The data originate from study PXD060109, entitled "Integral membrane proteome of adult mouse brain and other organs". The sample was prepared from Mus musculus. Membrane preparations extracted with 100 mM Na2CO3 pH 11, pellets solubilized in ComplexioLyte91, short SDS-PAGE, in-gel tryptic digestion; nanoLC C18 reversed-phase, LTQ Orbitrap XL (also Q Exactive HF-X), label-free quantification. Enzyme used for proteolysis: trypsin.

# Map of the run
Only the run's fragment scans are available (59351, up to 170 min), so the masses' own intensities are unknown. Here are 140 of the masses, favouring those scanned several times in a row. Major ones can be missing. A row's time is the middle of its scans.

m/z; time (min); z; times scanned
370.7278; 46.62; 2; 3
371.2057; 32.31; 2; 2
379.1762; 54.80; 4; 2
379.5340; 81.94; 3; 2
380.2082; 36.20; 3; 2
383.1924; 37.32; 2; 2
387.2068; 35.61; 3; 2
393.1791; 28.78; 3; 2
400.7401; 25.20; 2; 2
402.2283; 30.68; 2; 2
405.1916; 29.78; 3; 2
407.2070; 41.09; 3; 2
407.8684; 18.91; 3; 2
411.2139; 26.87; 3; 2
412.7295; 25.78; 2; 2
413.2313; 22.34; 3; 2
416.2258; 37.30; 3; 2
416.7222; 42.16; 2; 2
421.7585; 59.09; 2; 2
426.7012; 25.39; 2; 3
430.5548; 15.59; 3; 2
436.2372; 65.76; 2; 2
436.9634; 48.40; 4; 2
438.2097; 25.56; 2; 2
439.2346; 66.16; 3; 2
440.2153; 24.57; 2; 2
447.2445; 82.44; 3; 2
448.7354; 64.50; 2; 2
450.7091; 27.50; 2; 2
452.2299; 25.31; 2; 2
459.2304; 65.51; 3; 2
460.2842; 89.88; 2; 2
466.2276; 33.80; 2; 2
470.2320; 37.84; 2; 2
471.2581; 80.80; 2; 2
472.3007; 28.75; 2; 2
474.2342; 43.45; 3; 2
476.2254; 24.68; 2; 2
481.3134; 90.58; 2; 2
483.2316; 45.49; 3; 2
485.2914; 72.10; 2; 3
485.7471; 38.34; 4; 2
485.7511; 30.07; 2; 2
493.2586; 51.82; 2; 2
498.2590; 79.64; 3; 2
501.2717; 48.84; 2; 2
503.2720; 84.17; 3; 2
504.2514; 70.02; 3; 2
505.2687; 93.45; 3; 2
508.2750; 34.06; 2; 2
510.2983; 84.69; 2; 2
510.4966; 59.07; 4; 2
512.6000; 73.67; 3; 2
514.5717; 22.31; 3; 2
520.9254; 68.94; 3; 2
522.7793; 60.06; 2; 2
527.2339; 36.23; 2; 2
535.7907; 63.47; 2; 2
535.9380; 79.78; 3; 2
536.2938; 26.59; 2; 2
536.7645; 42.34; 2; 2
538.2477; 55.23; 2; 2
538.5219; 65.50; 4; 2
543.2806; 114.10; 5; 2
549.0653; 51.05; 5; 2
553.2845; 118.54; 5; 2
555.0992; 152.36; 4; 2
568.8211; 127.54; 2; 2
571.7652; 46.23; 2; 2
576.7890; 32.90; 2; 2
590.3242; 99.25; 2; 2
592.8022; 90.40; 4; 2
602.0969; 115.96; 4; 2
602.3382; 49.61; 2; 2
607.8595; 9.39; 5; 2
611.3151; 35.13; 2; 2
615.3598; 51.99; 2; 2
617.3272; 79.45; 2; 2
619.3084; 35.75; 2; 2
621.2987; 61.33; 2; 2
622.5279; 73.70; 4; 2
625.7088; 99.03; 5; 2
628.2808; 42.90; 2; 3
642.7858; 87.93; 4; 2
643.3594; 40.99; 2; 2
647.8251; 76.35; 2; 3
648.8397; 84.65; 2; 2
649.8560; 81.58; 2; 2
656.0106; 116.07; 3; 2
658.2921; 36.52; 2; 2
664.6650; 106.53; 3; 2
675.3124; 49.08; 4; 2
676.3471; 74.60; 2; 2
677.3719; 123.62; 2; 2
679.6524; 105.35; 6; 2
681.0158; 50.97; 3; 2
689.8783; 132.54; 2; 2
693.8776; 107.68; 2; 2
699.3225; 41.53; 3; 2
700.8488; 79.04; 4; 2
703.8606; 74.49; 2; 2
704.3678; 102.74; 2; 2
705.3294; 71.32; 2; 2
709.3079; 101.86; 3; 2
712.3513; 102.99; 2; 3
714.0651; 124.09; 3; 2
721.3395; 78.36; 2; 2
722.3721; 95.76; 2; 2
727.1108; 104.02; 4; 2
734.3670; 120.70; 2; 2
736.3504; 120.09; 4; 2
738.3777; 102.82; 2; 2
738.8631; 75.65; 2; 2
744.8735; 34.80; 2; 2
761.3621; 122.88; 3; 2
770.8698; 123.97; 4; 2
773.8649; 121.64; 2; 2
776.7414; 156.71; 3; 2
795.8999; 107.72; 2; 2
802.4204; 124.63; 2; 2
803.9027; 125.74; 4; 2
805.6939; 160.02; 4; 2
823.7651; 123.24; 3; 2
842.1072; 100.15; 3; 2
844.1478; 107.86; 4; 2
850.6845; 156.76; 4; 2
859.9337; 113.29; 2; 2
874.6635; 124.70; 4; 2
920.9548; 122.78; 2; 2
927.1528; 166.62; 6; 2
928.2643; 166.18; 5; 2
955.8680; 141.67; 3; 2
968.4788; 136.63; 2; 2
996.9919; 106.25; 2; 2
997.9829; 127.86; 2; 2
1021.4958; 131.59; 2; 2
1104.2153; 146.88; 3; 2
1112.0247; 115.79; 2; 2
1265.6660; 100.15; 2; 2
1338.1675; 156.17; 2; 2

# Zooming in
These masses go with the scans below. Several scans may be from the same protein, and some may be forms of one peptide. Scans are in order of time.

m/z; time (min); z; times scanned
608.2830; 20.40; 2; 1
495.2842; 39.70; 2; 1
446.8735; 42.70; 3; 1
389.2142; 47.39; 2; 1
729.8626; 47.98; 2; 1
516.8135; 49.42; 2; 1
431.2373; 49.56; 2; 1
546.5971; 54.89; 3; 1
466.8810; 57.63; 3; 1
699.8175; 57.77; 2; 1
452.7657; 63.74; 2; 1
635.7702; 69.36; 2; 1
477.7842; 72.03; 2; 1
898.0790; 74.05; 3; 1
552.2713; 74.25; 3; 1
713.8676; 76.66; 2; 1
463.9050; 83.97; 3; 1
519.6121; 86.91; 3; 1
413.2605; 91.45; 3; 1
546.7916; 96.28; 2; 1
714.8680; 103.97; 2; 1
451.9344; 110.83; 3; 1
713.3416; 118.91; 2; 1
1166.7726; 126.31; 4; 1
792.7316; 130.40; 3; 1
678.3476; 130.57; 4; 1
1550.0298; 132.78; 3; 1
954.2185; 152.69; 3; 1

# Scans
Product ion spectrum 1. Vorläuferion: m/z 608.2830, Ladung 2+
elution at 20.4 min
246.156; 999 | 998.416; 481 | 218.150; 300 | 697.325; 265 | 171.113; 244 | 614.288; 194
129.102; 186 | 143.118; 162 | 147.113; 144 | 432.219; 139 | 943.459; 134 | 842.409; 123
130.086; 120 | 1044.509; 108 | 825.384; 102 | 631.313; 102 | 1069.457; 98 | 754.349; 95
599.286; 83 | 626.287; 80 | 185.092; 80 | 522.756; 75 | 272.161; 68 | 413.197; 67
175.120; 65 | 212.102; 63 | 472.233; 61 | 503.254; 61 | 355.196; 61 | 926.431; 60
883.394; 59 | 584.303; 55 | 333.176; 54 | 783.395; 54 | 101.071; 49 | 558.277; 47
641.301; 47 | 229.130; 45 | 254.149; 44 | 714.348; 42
Peptide: [-17.0265]-QREASAQEDAK
Est. probability: 99%
Source protein: Endoplasmic reticulum metallopeptidase 1 (Ermp1, Q3UVK0)
Matched peaks:
ion	m/z
imm Q	101.071
y(1)-H2O	129.102
y(1)-NH3	130.086
y(1)	147.113
y(2)	218.150
y(3)	333.176
p-H2O²⁺	599.286
b(6)	626.287
b(7)	754.349
b(8)	883.394
b(9)	998.416
b(10)	1069.457

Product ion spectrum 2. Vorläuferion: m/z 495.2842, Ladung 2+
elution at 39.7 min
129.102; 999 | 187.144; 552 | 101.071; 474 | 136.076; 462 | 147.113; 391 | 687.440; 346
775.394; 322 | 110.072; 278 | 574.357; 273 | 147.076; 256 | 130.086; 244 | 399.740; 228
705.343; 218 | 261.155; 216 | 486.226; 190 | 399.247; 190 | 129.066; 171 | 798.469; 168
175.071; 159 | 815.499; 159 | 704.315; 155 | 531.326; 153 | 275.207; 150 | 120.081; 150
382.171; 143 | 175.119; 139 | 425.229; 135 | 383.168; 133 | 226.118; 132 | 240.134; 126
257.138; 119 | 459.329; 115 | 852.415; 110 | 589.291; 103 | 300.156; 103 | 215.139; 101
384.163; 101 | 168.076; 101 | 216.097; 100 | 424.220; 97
Peptide: SSQLDALKK
Est. probability: 99%
Source protein: Endoplasmic reticulum metallopeptidase 1 (Ermp1, Q3UVK0)
Matched peaks:
ion	m/z
imm Q	101.071
y(1)-H2O	129.102
y(1)-NH3	130.086
a(2)	147.076
y(1)	147.113
b(2)	175.071
y(2)	275.207
internal LDA	300.156
y(7)-H2O²⁺	399.247
y(7)-NH3²⁺	399.740
y(4)	459.329
y(5)	574.357
y(6)	687.440
y(7)-NH3	798.469
y(7)	815.499

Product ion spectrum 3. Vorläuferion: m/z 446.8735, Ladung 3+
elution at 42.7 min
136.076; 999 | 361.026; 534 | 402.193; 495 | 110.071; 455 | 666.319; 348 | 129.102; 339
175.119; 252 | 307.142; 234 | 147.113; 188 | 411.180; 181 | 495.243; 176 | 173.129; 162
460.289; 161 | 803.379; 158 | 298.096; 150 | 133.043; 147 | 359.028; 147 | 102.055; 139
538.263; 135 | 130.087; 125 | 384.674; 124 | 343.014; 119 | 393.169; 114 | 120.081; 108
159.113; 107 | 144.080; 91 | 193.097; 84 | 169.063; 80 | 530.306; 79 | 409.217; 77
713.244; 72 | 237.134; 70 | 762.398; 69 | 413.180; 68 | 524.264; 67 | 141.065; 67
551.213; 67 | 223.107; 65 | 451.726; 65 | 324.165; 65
Peptide: EGYSVHQEAYR
Est. probability: 99%
Source protein: GTPase IMAP family member 3 (Gimap3, Q99MI6) (or a close relative)
Matched peaks:
ion	m/z
a(1)	102.055
imm H	110.071
imm Y	136.076
b(2)-H2O	169.063
y(1)	175.119
internal VH	237.134
internal SVH	324.165
y(6)²⁺	402.193
y(3)	409.217
y(7)²⁺	451.726
y(8)²⁺	495.243
y(4)	538.263
y(5)	666.319
y(6)	803.379

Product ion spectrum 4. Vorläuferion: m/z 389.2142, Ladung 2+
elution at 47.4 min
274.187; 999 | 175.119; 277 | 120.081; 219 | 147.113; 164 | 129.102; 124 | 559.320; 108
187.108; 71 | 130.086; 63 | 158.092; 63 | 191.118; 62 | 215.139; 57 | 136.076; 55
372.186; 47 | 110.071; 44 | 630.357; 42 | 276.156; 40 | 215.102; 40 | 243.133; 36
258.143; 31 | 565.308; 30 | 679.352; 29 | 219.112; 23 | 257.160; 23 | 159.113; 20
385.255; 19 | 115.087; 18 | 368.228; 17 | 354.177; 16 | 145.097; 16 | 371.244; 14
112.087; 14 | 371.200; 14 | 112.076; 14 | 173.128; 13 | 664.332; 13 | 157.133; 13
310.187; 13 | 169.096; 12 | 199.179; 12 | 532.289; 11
Peptide: FASSPLR
Est. probability: 55%
Source protein: Protein transport protein Sec31A (Sec31a, Q3UPL0), if the peptide is right
Matched peaks:
ion	m/z
imm R-NH3	112.087
imm F	120.081
y(1)-NH3	158.092
y(1)	175.119
a(2)	191.118
b(2)	219.112
y(3)-NH3	368.228
y(3)	385.255
y(5)	559.320
y(6)	630.357

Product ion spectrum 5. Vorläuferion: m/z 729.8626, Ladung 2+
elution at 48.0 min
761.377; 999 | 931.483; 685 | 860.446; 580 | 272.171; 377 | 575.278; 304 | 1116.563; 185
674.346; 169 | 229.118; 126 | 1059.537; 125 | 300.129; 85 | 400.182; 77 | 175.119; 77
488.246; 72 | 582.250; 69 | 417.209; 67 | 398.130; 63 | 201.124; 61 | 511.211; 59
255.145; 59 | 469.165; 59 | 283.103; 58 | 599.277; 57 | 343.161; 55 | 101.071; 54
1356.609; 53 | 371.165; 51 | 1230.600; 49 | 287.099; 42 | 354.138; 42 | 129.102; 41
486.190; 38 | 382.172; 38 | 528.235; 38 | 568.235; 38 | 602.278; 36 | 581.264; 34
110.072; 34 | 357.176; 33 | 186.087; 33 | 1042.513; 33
Peptide: LDNGQAVSVSSEPR
Est. probability: 99%
Source protein: Solute carrier family 13 member 2 (Slc13a2, Q9ES88)
Matched peaks:
ion	m/z
imm Q	101.071
y(1)	175.119
internal GQ	186.087
a(2)	201.124
b(2)	229.118
y(2)-NH3	255.145
y(2)	272.171
internal DNG	287.099
internal NGQ	300.129
b(3)	343.161
internal NGQA	371.165
b(4)-H2O	382.172
b(4)	400.182
y(4)	488.246
b(5)-NH3	511.211
b(5)	528.235
y(5)	575.278
b(6)-H2O	581.264
b(6)-NH3	582.250
b(6)	599.277
y(6)	674.346
y(7)	761.377
y(8)	860.446
y(9)	931.483
y(10)-NH3	1042.513
y(10)	1059.537
y(11)	1116.563
y(12)	1230.600

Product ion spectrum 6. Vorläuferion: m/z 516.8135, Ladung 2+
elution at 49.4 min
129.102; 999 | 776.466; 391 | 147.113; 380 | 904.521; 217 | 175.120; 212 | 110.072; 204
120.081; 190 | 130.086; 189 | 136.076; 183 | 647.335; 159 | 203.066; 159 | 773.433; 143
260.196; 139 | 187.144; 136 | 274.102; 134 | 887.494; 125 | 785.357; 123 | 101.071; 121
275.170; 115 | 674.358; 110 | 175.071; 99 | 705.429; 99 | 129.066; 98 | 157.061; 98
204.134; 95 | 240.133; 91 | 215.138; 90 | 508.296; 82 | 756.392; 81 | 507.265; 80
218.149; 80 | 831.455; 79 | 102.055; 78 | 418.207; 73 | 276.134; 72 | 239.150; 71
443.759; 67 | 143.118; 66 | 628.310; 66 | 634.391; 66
Peptide: KQAAFQVIK
Est. probability: 99%
Source protein: Solute carrier family 13 member 2 (Slc13a2, Q9ES88)
Matched peaks:
ion	m/z
imm Q	101.071
imm F	120.081
y(1)-H2O	129.102
y(1)-NH3	130.086
y(1)	147.113
b(2)-H2O	239.150
b(2)-NH3	240.133
y(2)	260.196
internal FQ	276.134
internal QAAF	418.207
b(8)²⁺	443.759
p-NH3²⁺	508.296
y(5)	634.391
b(6)	674.358
y(6)	705.429
b(7)	773.433
y(7)	776.466
y(8)-NH3	887.494
y(8)	904.521

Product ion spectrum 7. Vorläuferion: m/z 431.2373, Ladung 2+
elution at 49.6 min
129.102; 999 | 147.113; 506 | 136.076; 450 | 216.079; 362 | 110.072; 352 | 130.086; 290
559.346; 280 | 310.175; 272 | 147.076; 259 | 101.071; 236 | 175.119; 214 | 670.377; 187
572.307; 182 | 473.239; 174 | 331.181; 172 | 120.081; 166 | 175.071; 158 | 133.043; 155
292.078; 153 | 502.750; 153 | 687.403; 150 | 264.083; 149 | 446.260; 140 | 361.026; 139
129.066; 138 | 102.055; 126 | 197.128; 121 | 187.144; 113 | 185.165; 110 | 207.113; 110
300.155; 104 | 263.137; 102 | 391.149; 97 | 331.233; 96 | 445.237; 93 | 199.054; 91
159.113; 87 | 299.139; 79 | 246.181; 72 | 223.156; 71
Compared with scan 2, this peptide measures about 128.09 Da lighter. The peaks in common include that scan's b(2) and y(1). Shifted by that mass: scan 2's y(4) to 331.233 (y(3) here), y(5) to 446.260 (y(4) here), y(6) to 559.346 (y(5) here), y(7) to 687.403 (y(6) here).
Peptide: SSQLDALK
Est. probability: 99%
Source protein: Endoplasmic reticulum metallopeptidase 1 (Ermp1, Q3UVK0)
Matched peaks:
ion	m/z
imm Q	101.071
y(1)-H2O	129.102
y(1)-NH3	130.086
a(2)	147.076
y(1)	147.113
b(2)	175.071
internal LDA	300.155
y(3)	331.233
y(4)	446.260
y(5)	559.346
y(6)-NH3	670.377
y(6)	687.403

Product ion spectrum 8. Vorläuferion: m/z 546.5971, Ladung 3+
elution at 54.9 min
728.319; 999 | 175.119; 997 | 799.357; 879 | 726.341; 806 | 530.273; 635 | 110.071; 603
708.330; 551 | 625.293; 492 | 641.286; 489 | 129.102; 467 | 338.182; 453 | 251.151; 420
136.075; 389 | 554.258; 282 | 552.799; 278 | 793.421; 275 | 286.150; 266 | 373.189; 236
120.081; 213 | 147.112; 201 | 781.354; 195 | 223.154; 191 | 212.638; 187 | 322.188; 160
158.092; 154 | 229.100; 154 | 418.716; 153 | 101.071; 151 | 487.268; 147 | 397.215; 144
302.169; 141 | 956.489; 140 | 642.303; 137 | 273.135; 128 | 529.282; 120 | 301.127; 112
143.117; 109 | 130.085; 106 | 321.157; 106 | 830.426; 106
Peptide: HLATSDTLASSSEYR
Est. probability: 99%
Source protein: Endoplasmic reticulum metallopeptidase 1 (Ermp1, Q3UVK0)
Matched peaks:
ion	m/z
imm H	110.071
imm Y	136.075
y(1)-NH3	158.092
y(1)	175.119
a(2)	223.154
b(2)	251.151
y(2)-NH3	321.157
b(3)	322.188
y(2)	338.182
y(4)	554.258
b(6)	625.293
y(5)	641.286
b(7)-H2O	708.330
b(7)	726.341
y(6)	728.319
y(7)-H2O	781.354
y(7)	799.357

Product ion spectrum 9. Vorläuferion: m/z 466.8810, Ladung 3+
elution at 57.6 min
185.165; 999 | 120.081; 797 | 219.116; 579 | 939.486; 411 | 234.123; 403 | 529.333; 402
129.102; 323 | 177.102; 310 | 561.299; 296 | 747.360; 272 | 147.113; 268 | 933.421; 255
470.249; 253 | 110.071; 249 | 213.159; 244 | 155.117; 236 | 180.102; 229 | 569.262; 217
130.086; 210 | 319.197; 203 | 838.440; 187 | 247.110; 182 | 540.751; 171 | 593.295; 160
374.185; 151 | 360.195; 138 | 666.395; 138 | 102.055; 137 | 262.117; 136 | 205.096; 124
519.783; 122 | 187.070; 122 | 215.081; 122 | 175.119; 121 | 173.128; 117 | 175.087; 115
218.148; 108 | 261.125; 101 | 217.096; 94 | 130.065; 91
Peptide: NFGFGEGEEERK
Est. probability: 99%
Source protein: Solute carrier family 13 member 2 (Slc13a2, Q9ES88)
Matched peaks:
ion	m/z
imm E	102.055
imm F	120.081
y(1)-H2O	129.102
y(1)-NH3	130.086
y(1)	147.113
a(2)	234.123
b(2)	262.117
y(6)²⁺	374.185
y(9)²⁺	540.751
y(4)	561.299
y(10)²⁺	569.262
y(6)	747.360
y(8)	933.421
Likely interfering peptide: VIM[+15.9949]VTGDHPITAK, charge 3, m/z 466.59; its peaks: b(2) 213.159, y(2) 218.148, y(3) 319.197, b(3) 360.195, y(5) 529.333, y(6) 666.395, y(8) 838.440, y(9) 939.486

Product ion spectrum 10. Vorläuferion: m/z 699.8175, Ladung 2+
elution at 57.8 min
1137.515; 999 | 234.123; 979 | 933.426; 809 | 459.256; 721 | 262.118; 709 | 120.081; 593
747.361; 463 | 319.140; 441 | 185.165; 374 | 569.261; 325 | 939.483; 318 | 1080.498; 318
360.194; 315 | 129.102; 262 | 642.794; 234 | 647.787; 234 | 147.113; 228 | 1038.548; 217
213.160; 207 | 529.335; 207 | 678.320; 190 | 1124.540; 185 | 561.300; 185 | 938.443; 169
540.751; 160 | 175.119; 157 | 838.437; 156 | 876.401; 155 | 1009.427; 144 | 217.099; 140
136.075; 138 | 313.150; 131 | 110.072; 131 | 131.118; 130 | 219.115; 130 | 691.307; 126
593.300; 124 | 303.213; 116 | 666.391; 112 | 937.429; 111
Same neutral mass as scan 9, in a different charge state and at about the same time. Shared peaks include scan 9's b(2), y(1), y(4), y(6), y(8), y(9)²⁺ and y(10)²⁺.
Peptide: NFGFGEGEEERK
Est. probability: 99%
Source protein: Solute carrier family 13 member 2 (Slc13a2, Q9ES88)
Matched peaks:
ion	m/z
imm F	120.081
y(1)-H2O	129.102
y(1)	147.113
a(2)	234.123
b(2)	262.118
y(2)	303.213
b(3)	319.140
y(9)²⁺	540.751
y(4)	561.300
y(10)²⁺	569.261
y(11)²⁺	642.794
p-NH3²⁺	691.307
y(6)	747.361
y(7)	876.401
y(8)	933.426
y(9)	1080.498
y(10)	1137.515

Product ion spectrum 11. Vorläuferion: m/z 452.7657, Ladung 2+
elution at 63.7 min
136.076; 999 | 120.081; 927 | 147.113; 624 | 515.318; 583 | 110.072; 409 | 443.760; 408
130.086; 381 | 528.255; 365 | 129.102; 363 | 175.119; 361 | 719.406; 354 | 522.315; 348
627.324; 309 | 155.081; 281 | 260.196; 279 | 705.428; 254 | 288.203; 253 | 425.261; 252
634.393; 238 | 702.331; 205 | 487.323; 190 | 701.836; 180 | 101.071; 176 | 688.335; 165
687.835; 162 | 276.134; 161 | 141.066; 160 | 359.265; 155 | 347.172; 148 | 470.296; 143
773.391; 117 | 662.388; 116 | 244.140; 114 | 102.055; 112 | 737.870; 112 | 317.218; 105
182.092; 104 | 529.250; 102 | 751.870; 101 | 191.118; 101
Relative to scan 6, this peptide measures about 128.10 Da lighter. Shared peaks include that scan's y(1), y(2), y(5) and y(6).
Peptide: QAAFQVIK
Est. probability: 99%
Source protein: Solute carrier family 13 member 2 (Slc13a2, Q9ES88)
Matched peaks:
ion	m/z
a(1)	101.071
imm F	120.081
y(1)-H2O	129.102
y(1)-NH3	130.086
y(1)	147.113
b(2)-H2O	182.092
y(2)	260.196
internal FQ	276.134
internal AFQ	347.172
y(3)	359.265
p-H2O²⁺	443.760
y(4)-NH3	470.296
y(4)	487.323
b(5)-H2O	528.255
b(6)-H2O	627.324
y(5)	634.393
y(6)	705.428
Likely interfering peptide: GGAGFPTGLK, charge 2, m/z 452.75; its peaks: y(3) 317.218, y(5) 515.318, y(6) 662.388, y(7) 719.406

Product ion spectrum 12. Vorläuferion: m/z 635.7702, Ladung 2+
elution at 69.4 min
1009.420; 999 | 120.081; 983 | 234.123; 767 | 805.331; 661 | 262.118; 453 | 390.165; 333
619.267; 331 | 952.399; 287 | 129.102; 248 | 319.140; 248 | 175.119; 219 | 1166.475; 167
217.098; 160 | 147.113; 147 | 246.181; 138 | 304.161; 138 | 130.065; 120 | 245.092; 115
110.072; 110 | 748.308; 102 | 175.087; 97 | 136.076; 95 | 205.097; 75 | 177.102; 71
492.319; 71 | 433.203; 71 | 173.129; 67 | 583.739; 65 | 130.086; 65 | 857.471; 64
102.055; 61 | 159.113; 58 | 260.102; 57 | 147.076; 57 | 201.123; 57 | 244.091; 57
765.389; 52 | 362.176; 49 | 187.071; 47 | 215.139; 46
Relative to scan 10, the neutral mass is about 128.09 Da lighter. The peaks in common include that scan's b(2) and b(3). Shifted by that mass: scan 10's y(2) to 175.119 (y(1) here), y(4) to 433.203 (y(3) here), y(6) to 619.267 (y(5) here), y(7) to 748.308 (y(6) here), y(8) to 805.331 (y(7) here).
Peptide: NFGFGEGEEER
Est. probability: 99%
Source protein: Solute carrier family 13 member 2 (Slc13a2, Q9ES88)
Matched peaks:
ion	m/z
imm E	102.055
imm F	120.081
y(1)	175.119
internal FG-CO	177.102
internal GE	187.071
internal FG	205.097
a(2)	234.123
internal GEG	244.091
b(2)-NH3	245.092
b(2)	262.118
y(2)	304.161
b(3)	319.140
y(3)	433.203
y(5)	619.267
y(6)	748.308
y(7)	805.331
y(8)	952.399
y(9)	1009.420

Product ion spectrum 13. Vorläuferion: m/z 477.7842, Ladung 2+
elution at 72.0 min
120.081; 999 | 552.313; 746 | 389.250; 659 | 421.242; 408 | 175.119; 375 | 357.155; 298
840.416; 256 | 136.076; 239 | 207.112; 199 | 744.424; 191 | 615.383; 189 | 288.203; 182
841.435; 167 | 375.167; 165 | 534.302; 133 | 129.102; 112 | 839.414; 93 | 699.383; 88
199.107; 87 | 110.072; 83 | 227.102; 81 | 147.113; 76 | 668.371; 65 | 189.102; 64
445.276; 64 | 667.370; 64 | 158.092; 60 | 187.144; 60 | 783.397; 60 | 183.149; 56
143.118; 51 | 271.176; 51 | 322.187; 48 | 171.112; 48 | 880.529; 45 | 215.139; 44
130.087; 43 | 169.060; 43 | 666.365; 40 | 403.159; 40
Peptide: LPEGIGQLK
Est. probability: 99%
Source protein: Protein scribble homolog (Scrib, Q80U72)
Matched peaks:
ion	m/z
y(1)-H2O	129.102
y(1)-NH3	130.087
y(1)	147.113
a(2)	183.149
y(8)²⁺	421.242
y(4)	445.276
y(6)	615.383
y(7)	744.424

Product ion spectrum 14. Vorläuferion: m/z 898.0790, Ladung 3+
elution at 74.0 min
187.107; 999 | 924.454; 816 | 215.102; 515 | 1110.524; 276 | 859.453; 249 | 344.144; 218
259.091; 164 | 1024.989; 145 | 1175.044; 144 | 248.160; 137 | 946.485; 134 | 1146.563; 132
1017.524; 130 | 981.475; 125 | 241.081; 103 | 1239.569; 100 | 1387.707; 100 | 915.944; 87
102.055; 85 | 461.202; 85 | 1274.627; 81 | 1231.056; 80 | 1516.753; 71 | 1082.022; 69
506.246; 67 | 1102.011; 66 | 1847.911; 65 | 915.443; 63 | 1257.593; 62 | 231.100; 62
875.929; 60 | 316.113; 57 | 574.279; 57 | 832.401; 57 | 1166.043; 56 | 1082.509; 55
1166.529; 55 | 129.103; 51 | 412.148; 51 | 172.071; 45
Peptide: DVEEGNSNPSFELQEASPQKEETK
Est. probability: 99%
Source protein: Solute carrier family 13 member 2 (Slc13a2, Q9ES88)
Matched peaks:
ion	m/z
imm E	102.055
y(1)-H2O	129.103
internal GN	172.071
a(2)	187.107
b(2)	215.102
internal EE-H2O	241.081
y(2)	248.160
internal EE	259.091
internal EEG	316.113
b(3)	344.144
internal PSFE	461.202
y(4)	506.246
y(7)	859.453
y(15)²⁺	875.929
y(16)-H2O²⁺	915.443
y(16)-NH3²⁺	915.944
y(16)²⁺	924.454
y(8)	946.485
y(17)²⁺	981.475
y(9)	1017.524
y(18)²⁺	1024.989
y(19)²⁺	1082.022
y(20)-NH3²⁺	1102.011
y(20)²⁺	1110.524
y(10)	1146.563
y(21)-H2O²⁺	1166.043
y(21)-NH3²⁺	1166.529
y(21)²⁺	1175.044
y(22)-NH3²⁺	1231.056
y(22)²⁺	1239.569
y(11)-NH3	1257.593
y(11)	1274.627
y(12)	1387.707
y(13)	1516.753
y(16)	1847.911

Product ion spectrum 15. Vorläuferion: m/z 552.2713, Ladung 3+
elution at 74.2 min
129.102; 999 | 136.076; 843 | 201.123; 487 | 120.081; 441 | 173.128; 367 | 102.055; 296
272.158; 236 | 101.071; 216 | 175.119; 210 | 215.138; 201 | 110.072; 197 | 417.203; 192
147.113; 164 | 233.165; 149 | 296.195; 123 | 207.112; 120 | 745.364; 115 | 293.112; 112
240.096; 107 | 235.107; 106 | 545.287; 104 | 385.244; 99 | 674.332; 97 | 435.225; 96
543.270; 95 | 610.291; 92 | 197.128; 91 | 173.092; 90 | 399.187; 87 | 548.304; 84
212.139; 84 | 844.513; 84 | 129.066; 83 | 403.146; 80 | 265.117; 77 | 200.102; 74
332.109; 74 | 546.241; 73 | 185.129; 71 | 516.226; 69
Peptide: no reliable match

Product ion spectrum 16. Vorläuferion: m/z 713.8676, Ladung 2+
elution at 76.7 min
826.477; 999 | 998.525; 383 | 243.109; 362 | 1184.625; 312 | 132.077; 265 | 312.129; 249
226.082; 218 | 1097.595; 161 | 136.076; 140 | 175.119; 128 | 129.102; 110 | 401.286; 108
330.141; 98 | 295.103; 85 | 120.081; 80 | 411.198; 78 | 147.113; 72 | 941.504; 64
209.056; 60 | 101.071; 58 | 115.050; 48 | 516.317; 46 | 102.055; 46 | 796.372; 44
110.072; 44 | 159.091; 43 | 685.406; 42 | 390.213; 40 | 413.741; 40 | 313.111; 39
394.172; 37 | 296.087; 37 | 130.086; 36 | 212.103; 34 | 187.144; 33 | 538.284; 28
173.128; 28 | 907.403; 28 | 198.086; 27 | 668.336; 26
Peptide: NQSVGDPNVDLIR
Est. probability: 99%
Source protein: Lysosome membrane protein 2 (Scarb2, O35114)
Matched peaks:
ion	m/z
imm Q	101.071
y(1)	175.119
internal PN	212.103
b(2)-NH3	226.082
b(2)	243.109
b(3)-H2O	312.129
b(3)-NH3	313.111
b(3)	330.141
y(3)	401.286
b(4)-H2O	411.198
y(7)²⁺	413.741
y(4)	516.317
y(7)	826.477
y(8)	941.504
y(9)	998.525
y(10)	1097.595
y(11)	1184.625

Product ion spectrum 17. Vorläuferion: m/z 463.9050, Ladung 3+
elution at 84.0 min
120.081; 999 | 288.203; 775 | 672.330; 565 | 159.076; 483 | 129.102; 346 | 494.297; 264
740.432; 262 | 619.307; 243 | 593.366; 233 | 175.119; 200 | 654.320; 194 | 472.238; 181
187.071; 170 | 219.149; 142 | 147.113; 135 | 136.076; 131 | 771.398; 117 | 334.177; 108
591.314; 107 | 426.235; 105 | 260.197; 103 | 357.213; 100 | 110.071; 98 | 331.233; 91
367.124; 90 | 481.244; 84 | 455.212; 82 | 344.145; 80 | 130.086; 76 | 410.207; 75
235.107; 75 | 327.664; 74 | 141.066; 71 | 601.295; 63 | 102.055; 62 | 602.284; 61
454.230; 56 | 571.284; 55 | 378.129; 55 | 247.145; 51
Peptide: KLDDFVETGD[-18.0106]IR
Est. probability: 50%
Not ruled out: KLDDFVET[-18.0106]GDIR - 25%; KLDDFVE[-18.0106]TGDIR - 15%
These differ only in where the modification sits.
Source protein: Lysosome membrane protein 2 (Scarb2, O35114)
Matched peaks, assuming the first:
ion	m/z
imm E	102.055
imm F	120.081
internal TG-H2O	141.066
internal TG	159.076
y(1)	175.119
internal FV-CO	219.149
internal FV	247.145
y(2)	288.203
y(6)-H2O²⁺	327.664
internal LDD	344.145
b(3)	357.213
internal DDF	378.129
b(4)-H2O	454.230
b(4)-NH3	455.212
b(4)	472.238
a(5)	591.314
b(5)-H2O	601.295
b(5)-NH3	602.284
b(5)	619.307
y(6)-H2O	654.320
y(6)	672.330
y(7)	771.398

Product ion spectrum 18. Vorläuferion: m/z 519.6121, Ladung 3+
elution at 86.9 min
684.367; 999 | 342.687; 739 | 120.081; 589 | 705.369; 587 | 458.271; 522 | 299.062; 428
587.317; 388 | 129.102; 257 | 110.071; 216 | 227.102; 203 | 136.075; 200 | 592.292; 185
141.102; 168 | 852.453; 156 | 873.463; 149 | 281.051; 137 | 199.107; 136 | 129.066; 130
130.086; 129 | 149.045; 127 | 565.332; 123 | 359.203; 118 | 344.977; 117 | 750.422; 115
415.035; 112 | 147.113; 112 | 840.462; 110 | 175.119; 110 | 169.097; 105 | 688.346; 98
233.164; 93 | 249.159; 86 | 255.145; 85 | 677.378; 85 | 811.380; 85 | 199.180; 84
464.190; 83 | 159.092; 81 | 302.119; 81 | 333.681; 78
Peptide: KNWYLPAPEVSPR
Est. probability: 99%
Source protein: Endoplasmic reticulum metallopeptidase 1 (Ermp1, Q3UVK0)
Matched peaks:
ion	m/z
imm Y	136.075
internal PA-CO	141.102
imm W	159.092
internal PA	169.097
y(1)	175.119
internal PE-CO	199.107
internal PE	227.102
y(2)-NH3	255.145
y(6)-H2O²⁺	333.681
y(6)²⁺	342.687
y(3)	359.203
y(4)	458.271
internal NWY	464.190
y(5)	587.317
b(4)	592.292
a(5)	677.378
y(6)	684.367
b(5)-NH3	688.346
b(5)	705.369
y(8)	852.453
b(7)	873.463

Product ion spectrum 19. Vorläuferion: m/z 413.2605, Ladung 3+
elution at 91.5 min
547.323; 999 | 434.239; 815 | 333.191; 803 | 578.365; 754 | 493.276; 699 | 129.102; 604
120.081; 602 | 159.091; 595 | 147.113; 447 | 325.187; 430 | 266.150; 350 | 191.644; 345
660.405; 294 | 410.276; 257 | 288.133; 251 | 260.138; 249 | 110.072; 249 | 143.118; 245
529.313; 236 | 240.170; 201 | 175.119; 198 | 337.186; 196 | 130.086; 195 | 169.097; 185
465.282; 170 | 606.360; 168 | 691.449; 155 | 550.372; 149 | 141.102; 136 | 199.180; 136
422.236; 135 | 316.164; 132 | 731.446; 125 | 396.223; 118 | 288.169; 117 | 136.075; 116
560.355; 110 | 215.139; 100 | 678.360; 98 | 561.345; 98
Peptide: LKAPPAILTWK
Est. probability: 99%
Source protein: Solute carrier family 13 member 2 (Slc13a2, Q9ES88)
Matched peaks:
ion	m/z
y(1)-H2O	129.102
y(1)-NH3	130.086
internal AP-CO	141.102
y(1)	147.113
imm W	159.091
internal AP	169.097
internal LT	215.139
internal TW-CO	260.138
internal APP	266.150
internal TW	288.133
y(2)-NH3	316.164
y(2)	333.191
internal APPA	337.186
b(4)	410.276
y(3)	434.239
y(4)-H2O	529.313
y(4)	547.323
a(6)	550.372
b(6)-H2O	560.355
b(6)-NH3	561.345
b(6)	578.365
y(5)	660.405
b(7)	691.449
y(6)	731.446

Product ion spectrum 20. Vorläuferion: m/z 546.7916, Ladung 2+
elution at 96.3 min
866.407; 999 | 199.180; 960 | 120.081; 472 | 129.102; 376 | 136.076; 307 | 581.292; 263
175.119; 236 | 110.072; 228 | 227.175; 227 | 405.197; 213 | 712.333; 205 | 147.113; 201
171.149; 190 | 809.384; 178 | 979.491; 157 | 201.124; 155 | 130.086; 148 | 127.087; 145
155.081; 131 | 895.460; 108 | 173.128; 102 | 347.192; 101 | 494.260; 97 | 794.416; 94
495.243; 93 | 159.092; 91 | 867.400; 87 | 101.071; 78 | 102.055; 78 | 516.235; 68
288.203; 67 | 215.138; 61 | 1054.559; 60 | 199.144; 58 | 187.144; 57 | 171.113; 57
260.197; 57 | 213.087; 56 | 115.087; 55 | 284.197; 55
Peptide: LLGPMSFAEK
Est. probability: 99%
Source protein: Solute carrier family 13 member 2 (Slc13a2, Q9ES88)
Matched peaks:
ion	m/z
imm E	102.055
imm F	120.081
internal GP-CO	127.087
y(1)-H2O	129.102
y(1)-NH3	130.086
y(1)	147.113
internal GP	155.081
internal LG	171.113
a(2)	199.180
b(2)	227.175
b(3)	284.197
y(3)	347.192
y(7)²⁺	405.197
y(4)	494.260
y(5)	581.292
y(6)	712.333
y(7)	809.384
y(8)	866.407
y(9)	979.491

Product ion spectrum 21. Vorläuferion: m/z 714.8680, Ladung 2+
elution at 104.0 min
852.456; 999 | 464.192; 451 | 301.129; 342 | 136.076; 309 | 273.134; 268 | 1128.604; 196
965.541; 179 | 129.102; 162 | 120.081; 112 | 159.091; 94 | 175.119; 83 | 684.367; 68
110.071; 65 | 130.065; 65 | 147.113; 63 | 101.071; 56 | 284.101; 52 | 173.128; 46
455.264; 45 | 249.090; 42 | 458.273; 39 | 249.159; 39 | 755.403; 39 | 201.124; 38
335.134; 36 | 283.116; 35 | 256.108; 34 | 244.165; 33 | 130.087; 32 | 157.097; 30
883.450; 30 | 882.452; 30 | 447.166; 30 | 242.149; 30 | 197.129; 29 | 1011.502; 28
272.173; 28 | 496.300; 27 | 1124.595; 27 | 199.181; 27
Against scan 18, the neutral mass is about 128.09 Da lighter. Shared peaks include that scan's y(1), y(4), y(6) and y(8). Shifted by that mass: that scan's b(4) to 464.192 (b(3) here).
Peptide: NWYLPAPEVSPR
Est. probability: 99%
Source protein: Endoplasmic reticulum metallopeptidase 1 (Ermp1, Q3UVK0)
Matched peaks:
ion	m/z
imm Y	136.076
imm W	159.091
y(1)	175.119
y(2)	272.173
a(2)	273.134
b(2)-H2O	283.116
b(2)-NH3	284.101
b(2)	301.129
b(3)-NH3	447.166
y(4)	458.273
b(3)	464.192
y(6)	684.367
y(7)	755.403
y(8)	852.456
y(9)	965.541
y(10)	1128.604

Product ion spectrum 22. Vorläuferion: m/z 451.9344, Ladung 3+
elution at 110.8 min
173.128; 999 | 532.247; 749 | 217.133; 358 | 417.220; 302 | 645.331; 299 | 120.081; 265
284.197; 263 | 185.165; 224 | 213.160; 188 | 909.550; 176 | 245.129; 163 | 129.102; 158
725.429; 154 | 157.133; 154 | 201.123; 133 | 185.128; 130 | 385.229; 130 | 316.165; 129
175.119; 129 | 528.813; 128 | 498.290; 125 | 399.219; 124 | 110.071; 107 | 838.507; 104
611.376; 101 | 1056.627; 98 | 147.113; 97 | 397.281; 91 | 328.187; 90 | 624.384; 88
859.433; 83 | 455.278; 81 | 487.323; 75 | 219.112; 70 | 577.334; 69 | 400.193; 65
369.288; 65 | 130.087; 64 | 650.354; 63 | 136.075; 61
Peptide: SLPFALTHLNLK
Est. probability: 99%
Source protein: Protein scribble homolog (Scrib, Q80U72)
Matched peaks:
ion	m/z
imm H	110.071
imm F	120.081
y(1)-H2O	129.102
y(1)-NH3	130.087
y(1)	147.113
a(2)	173.128
b(2)	201.123
internal PFA	316.165
y(10)³⁺	385.229
y(8)²⁺	455.278
y(4)	487.323
y(9)²⁺	528.813
y(10)²⁺	577.334
y(5)	624.384
y(6)	725.429
y(7)	838.507
y(8)	909.550
y(9)	1056.627
Likely interfering peptide: LVAIVDVIDQNR, charge 3, m/z 452.26; its peaks: y(1) 175.119, b(2) 213.160, b(3) 284.197, b(4) 397.281, y(3) 417.220, y(4) 532.247, b(6) 611.376, y(5) 645.331

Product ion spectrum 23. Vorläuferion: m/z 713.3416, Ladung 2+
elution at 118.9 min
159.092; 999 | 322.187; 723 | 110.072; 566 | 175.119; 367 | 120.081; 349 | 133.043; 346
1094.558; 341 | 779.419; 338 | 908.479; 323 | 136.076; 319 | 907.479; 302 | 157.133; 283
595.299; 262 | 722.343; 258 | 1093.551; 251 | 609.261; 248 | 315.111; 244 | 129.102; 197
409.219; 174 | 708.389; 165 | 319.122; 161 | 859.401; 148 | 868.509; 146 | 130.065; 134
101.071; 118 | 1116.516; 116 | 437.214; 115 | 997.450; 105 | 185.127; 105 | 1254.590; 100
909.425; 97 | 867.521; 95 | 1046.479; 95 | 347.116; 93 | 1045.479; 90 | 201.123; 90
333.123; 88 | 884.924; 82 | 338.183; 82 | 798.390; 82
Peptide: ATC[+57.0215]WQALWAYR
Est. probability: 99%
Source protein: Solute carrier family 13 member 2 (Slc13a2, Q9ES88)
Matched peaks:
ion	m/z
imm Q	101.071
imm C(cam)	133.043
imm Y	136.076
imm W	159.092
y(1)	175.119
b(3)-H2O	315.111
b(3)	333.123
y(2)	338.183
y(3)	409.219
y(4)	595.299
y(5)	708.389
y(6)	779.419
y(7)	907.479
y(7) iso1	908.479
y(8)	1093.551
y(8) iso1	1094.558
Likely interfering peptide: ALWTNDHALAWHLGDDFR, charge 3, m/z 713.35; its peaks: b(2) 185.127, y(2) 322.187, y(3) 437.214, y(5) 609.261, y(6) 722.343, y(7) 859.401, b(8) 909.425, y(8) 1045.479, y(9) 1116.516

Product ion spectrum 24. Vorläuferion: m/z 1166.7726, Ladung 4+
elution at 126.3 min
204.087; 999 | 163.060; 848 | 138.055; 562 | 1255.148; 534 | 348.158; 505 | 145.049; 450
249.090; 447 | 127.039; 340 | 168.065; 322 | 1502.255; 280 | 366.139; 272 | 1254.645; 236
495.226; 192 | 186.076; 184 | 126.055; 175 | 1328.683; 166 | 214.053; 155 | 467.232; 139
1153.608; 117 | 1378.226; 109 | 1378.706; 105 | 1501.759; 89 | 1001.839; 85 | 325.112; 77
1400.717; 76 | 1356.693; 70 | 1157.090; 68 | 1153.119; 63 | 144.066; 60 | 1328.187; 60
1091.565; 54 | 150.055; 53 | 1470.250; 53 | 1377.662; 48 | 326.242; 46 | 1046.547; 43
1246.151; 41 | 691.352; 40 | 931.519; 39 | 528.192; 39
Peptide: not identified

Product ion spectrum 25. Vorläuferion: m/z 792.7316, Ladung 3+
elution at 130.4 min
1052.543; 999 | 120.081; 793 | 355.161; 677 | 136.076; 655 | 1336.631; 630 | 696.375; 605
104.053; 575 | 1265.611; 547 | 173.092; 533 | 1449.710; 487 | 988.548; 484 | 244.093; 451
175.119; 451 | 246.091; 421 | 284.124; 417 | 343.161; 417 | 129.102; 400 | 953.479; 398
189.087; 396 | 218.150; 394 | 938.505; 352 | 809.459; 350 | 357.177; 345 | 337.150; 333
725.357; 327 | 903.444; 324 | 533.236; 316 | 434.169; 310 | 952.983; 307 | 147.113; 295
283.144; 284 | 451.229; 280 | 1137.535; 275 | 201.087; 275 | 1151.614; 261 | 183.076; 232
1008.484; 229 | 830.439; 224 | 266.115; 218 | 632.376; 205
Peptide: EATAVVDQILAQEENWKFER
Est. probability: 99%
Source protein: StAR-related lipid transfer protein 3 (Stard3, Q61542)
Matched peaks:
ion	m/z
imm F	120.081
a(2)	173.092
y(1)	175.119
b(2)-H2O	183.076
b(2)	201.087
internal DQ	244.093
b(3)-H2O	284.124
internal VDQ	343.161
b(4)-H2O	355.161
internal DQI	357.177
y(3)	451.229
y(11)²⁺	725.357
y(14)²⁺	903.444
y(15)²⁺	952.983
y(15)²⁺ iso1	953.479
y(7)	1008.484
y(8)	1137.535
y(9)	1265.611
y(10)	1336.631
y(11)	1449.710

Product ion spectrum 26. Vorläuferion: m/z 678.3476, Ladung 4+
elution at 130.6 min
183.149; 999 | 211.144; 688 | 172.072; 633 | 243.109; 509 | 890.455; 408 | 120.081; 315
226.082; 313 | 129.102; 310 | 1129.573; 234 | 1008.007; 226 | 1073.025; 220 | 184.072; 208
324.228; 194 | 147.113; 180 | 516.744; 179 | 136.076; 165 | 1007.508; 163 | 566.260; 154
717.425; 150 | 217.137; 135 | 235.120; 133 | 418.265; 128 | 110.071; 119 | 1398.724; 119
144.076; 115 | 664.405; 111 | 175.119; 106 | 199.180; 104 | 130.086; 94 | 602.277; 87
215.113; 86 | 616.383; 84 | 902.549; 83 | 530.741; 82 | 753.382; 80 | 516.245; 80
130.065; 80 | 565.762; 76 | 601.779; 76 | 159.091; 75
Peptide: NGAPIIMSFPHFYQADEKFVSAIK
Est. probability: 90%
Source protein: Lysosome membrane protein 2 (Scarb2, O35114)
Matched peaks:
ion	m/z
imm H	110.071
imm F	120.081
y(1)-H2O	129.102
y(1)-NH3	130.086
imm Y	136.076
a(2)	144.076
y(1)	147.113
b(2)	172.072
internal PI-CO	183.149
internal PI	211.144
a(3)	215.113
b(3)-NH3	226.082
internal PH	235.120
b(3)	243.109
internal PII	324.228
y(4)	418.265
y(6)	664.405
y(19)³⁺	753.382
y(15)²⁺	890.455
y(17)²⁺	1007.508
y(17)²⁺ iso1	1008.007
y(18)²⁺	1073.025
y(19)²⁺	1129.573
y(12)	1398.724

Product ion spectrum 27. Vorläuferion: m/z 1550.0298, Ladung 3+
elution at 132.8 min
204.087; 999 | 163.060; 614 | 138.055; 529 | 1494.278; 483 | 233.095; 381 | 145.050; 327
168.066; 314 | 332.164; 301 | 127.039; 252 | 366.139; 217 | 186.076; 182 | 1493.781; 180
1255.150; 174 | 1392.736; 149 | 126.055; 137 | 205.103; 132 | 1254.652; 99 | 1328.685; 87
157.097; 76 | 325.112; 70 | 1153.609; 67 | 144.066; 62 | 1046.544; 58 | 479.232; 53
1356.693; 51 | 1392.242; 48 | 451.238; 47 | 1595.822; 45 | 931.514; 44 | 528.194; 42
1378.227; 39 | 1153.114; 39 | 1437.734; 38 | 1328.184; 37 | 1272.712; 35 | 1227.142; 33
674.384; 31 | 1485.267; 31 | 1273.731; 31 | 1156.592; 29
Peptide: no confident match

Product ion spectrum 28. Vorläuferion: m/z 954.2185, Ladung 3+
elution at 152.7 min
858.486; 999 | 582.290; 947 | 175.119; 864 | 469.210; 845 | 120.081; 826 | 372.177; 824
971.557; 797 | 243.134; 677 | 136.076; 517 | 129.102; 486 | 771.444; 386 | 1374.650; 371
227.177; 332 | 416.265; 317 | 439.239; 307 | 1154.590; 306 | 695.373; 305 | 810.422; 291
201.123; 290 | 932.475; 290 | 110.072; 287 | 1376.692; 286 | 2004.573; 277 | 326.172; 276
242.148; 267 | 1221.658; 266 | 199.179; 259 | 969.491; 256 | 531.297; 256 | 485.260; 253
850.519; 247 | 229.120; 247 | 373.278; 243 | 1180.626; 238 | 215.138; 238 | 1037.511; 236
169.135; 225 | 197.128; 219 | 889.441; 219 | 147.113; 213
Peptide: LEELPVELGGLALLTDLLLSQNLLQR
Est. probability: 90%
Source protein: Protein scribble homolog (Scrib, Q80U72)
Matched peaks:
ion	m/z
y(1)	175.119
a(2)	215.138
internal GLA	242.148
b(2)	243.134
internal PVE	326.172
b(3)	372.177
y(3)	416.265
b(4)	485.260
y(6)	771.444
b(7)	810.422
y(7)	858.486
y(8)	971.557
b(12)	1221.658

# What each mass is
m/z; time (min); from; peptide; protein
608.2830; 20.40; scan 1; [-17.0265]-QREASAQEDAK; Ermp1
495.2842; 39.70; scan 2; SSQLDALKK; Ermp1
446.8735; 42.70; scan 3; EGYSVHQEAYR; Gimap3 (or a close relative)
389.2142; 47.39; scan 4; FASSPLR (uncertain); Sec31a, if the peptide is right
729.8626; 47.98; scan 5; LDNGQAVSVSSEPR; Slc13a2
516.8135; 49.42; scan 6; KQAAFQVIK; Slc13a2
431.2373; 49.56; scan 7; SSQLDALK; Ermp1
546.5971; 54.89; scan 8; HLATSDTLASSSEYR; Ermp1
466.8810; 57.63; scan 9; NFGFGEGEEERK; Slc13a2
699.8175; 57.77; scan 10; NFGFGEGEEERK; Slc13a2
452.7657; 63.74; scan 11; QAAFQVIK; Slc13a2
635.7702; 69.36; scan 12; NFGFGEGEEER; Slc13a2
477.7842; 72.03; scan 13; LPEGIGQLK; Scrib
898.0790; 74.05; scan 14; DVEEGNSNPSFELQEASPQKEETK; Slc13a2
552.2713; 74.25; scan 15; unlabelled; -
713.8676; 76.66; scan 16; NQSVGDPNVDLIR; Scarb2
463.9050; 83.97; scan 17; KLDDFVETGD[-18.0106]IR (site uncertain); Scarb2
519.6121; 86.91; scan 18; KNWYLPAPEVSPR; Ermp1
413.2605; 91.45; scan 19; LKAPPAILTWK; Slc13a2
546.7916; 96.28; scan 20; LLGPMSFAEK; Slc13a2
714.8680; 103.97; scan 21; NWYLPAPEVSPR; Ermp1
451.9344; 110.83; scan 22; SLPFALTHLNLK; Scrib
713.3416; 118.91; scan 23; ATC[+57.0215]WQALWAYR; Slc13a2
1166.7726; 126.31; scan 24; unlabelled; -
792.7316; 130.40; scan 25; EATAVVDQILAQEENWKFER; Stard3
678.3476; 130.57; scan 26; NGAPIIMSFPHFYQADEKFVSAIK; Scarb2
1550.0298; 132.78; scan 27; unlabelled; -
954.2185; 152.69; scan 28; LEELPVELGGLALLTDLLLSQNLLQR; Scrib

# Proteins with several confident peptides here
- Scans 1, 2, 7, 8, 18 and 21: 6 peptides of Endoplasmic reticulum metallopeptidase 1 (Ermp1, Q3UVK0). These scans cover residues 30-40, 375-389, 752-764 and 870-878 of its 898 residues.
- Scans 5, 6, 9, 10, 11, 12, 14, 19, 20 and 23: 9 peptides of Solute carrier family 13 member 2 (Slc13a2, Q9ES88). These scans cover residues 2-12, 165-202, 292-311, 316-325 and 396-406 of its 586 residues.
- Scans 13, 22 and 28: 3 peptides of Protein scribble homolog (Scrib, Q80U72). These scans cover residues 232-266 and 372-383 of its 1665 residues.
- Scans 16, 17 and 26: 3 peptides of Lysosome membrane protein 2 (Scarb2, O35114). These scans cover residues 122-134, 331-354 and 391-402 of its 478 residues.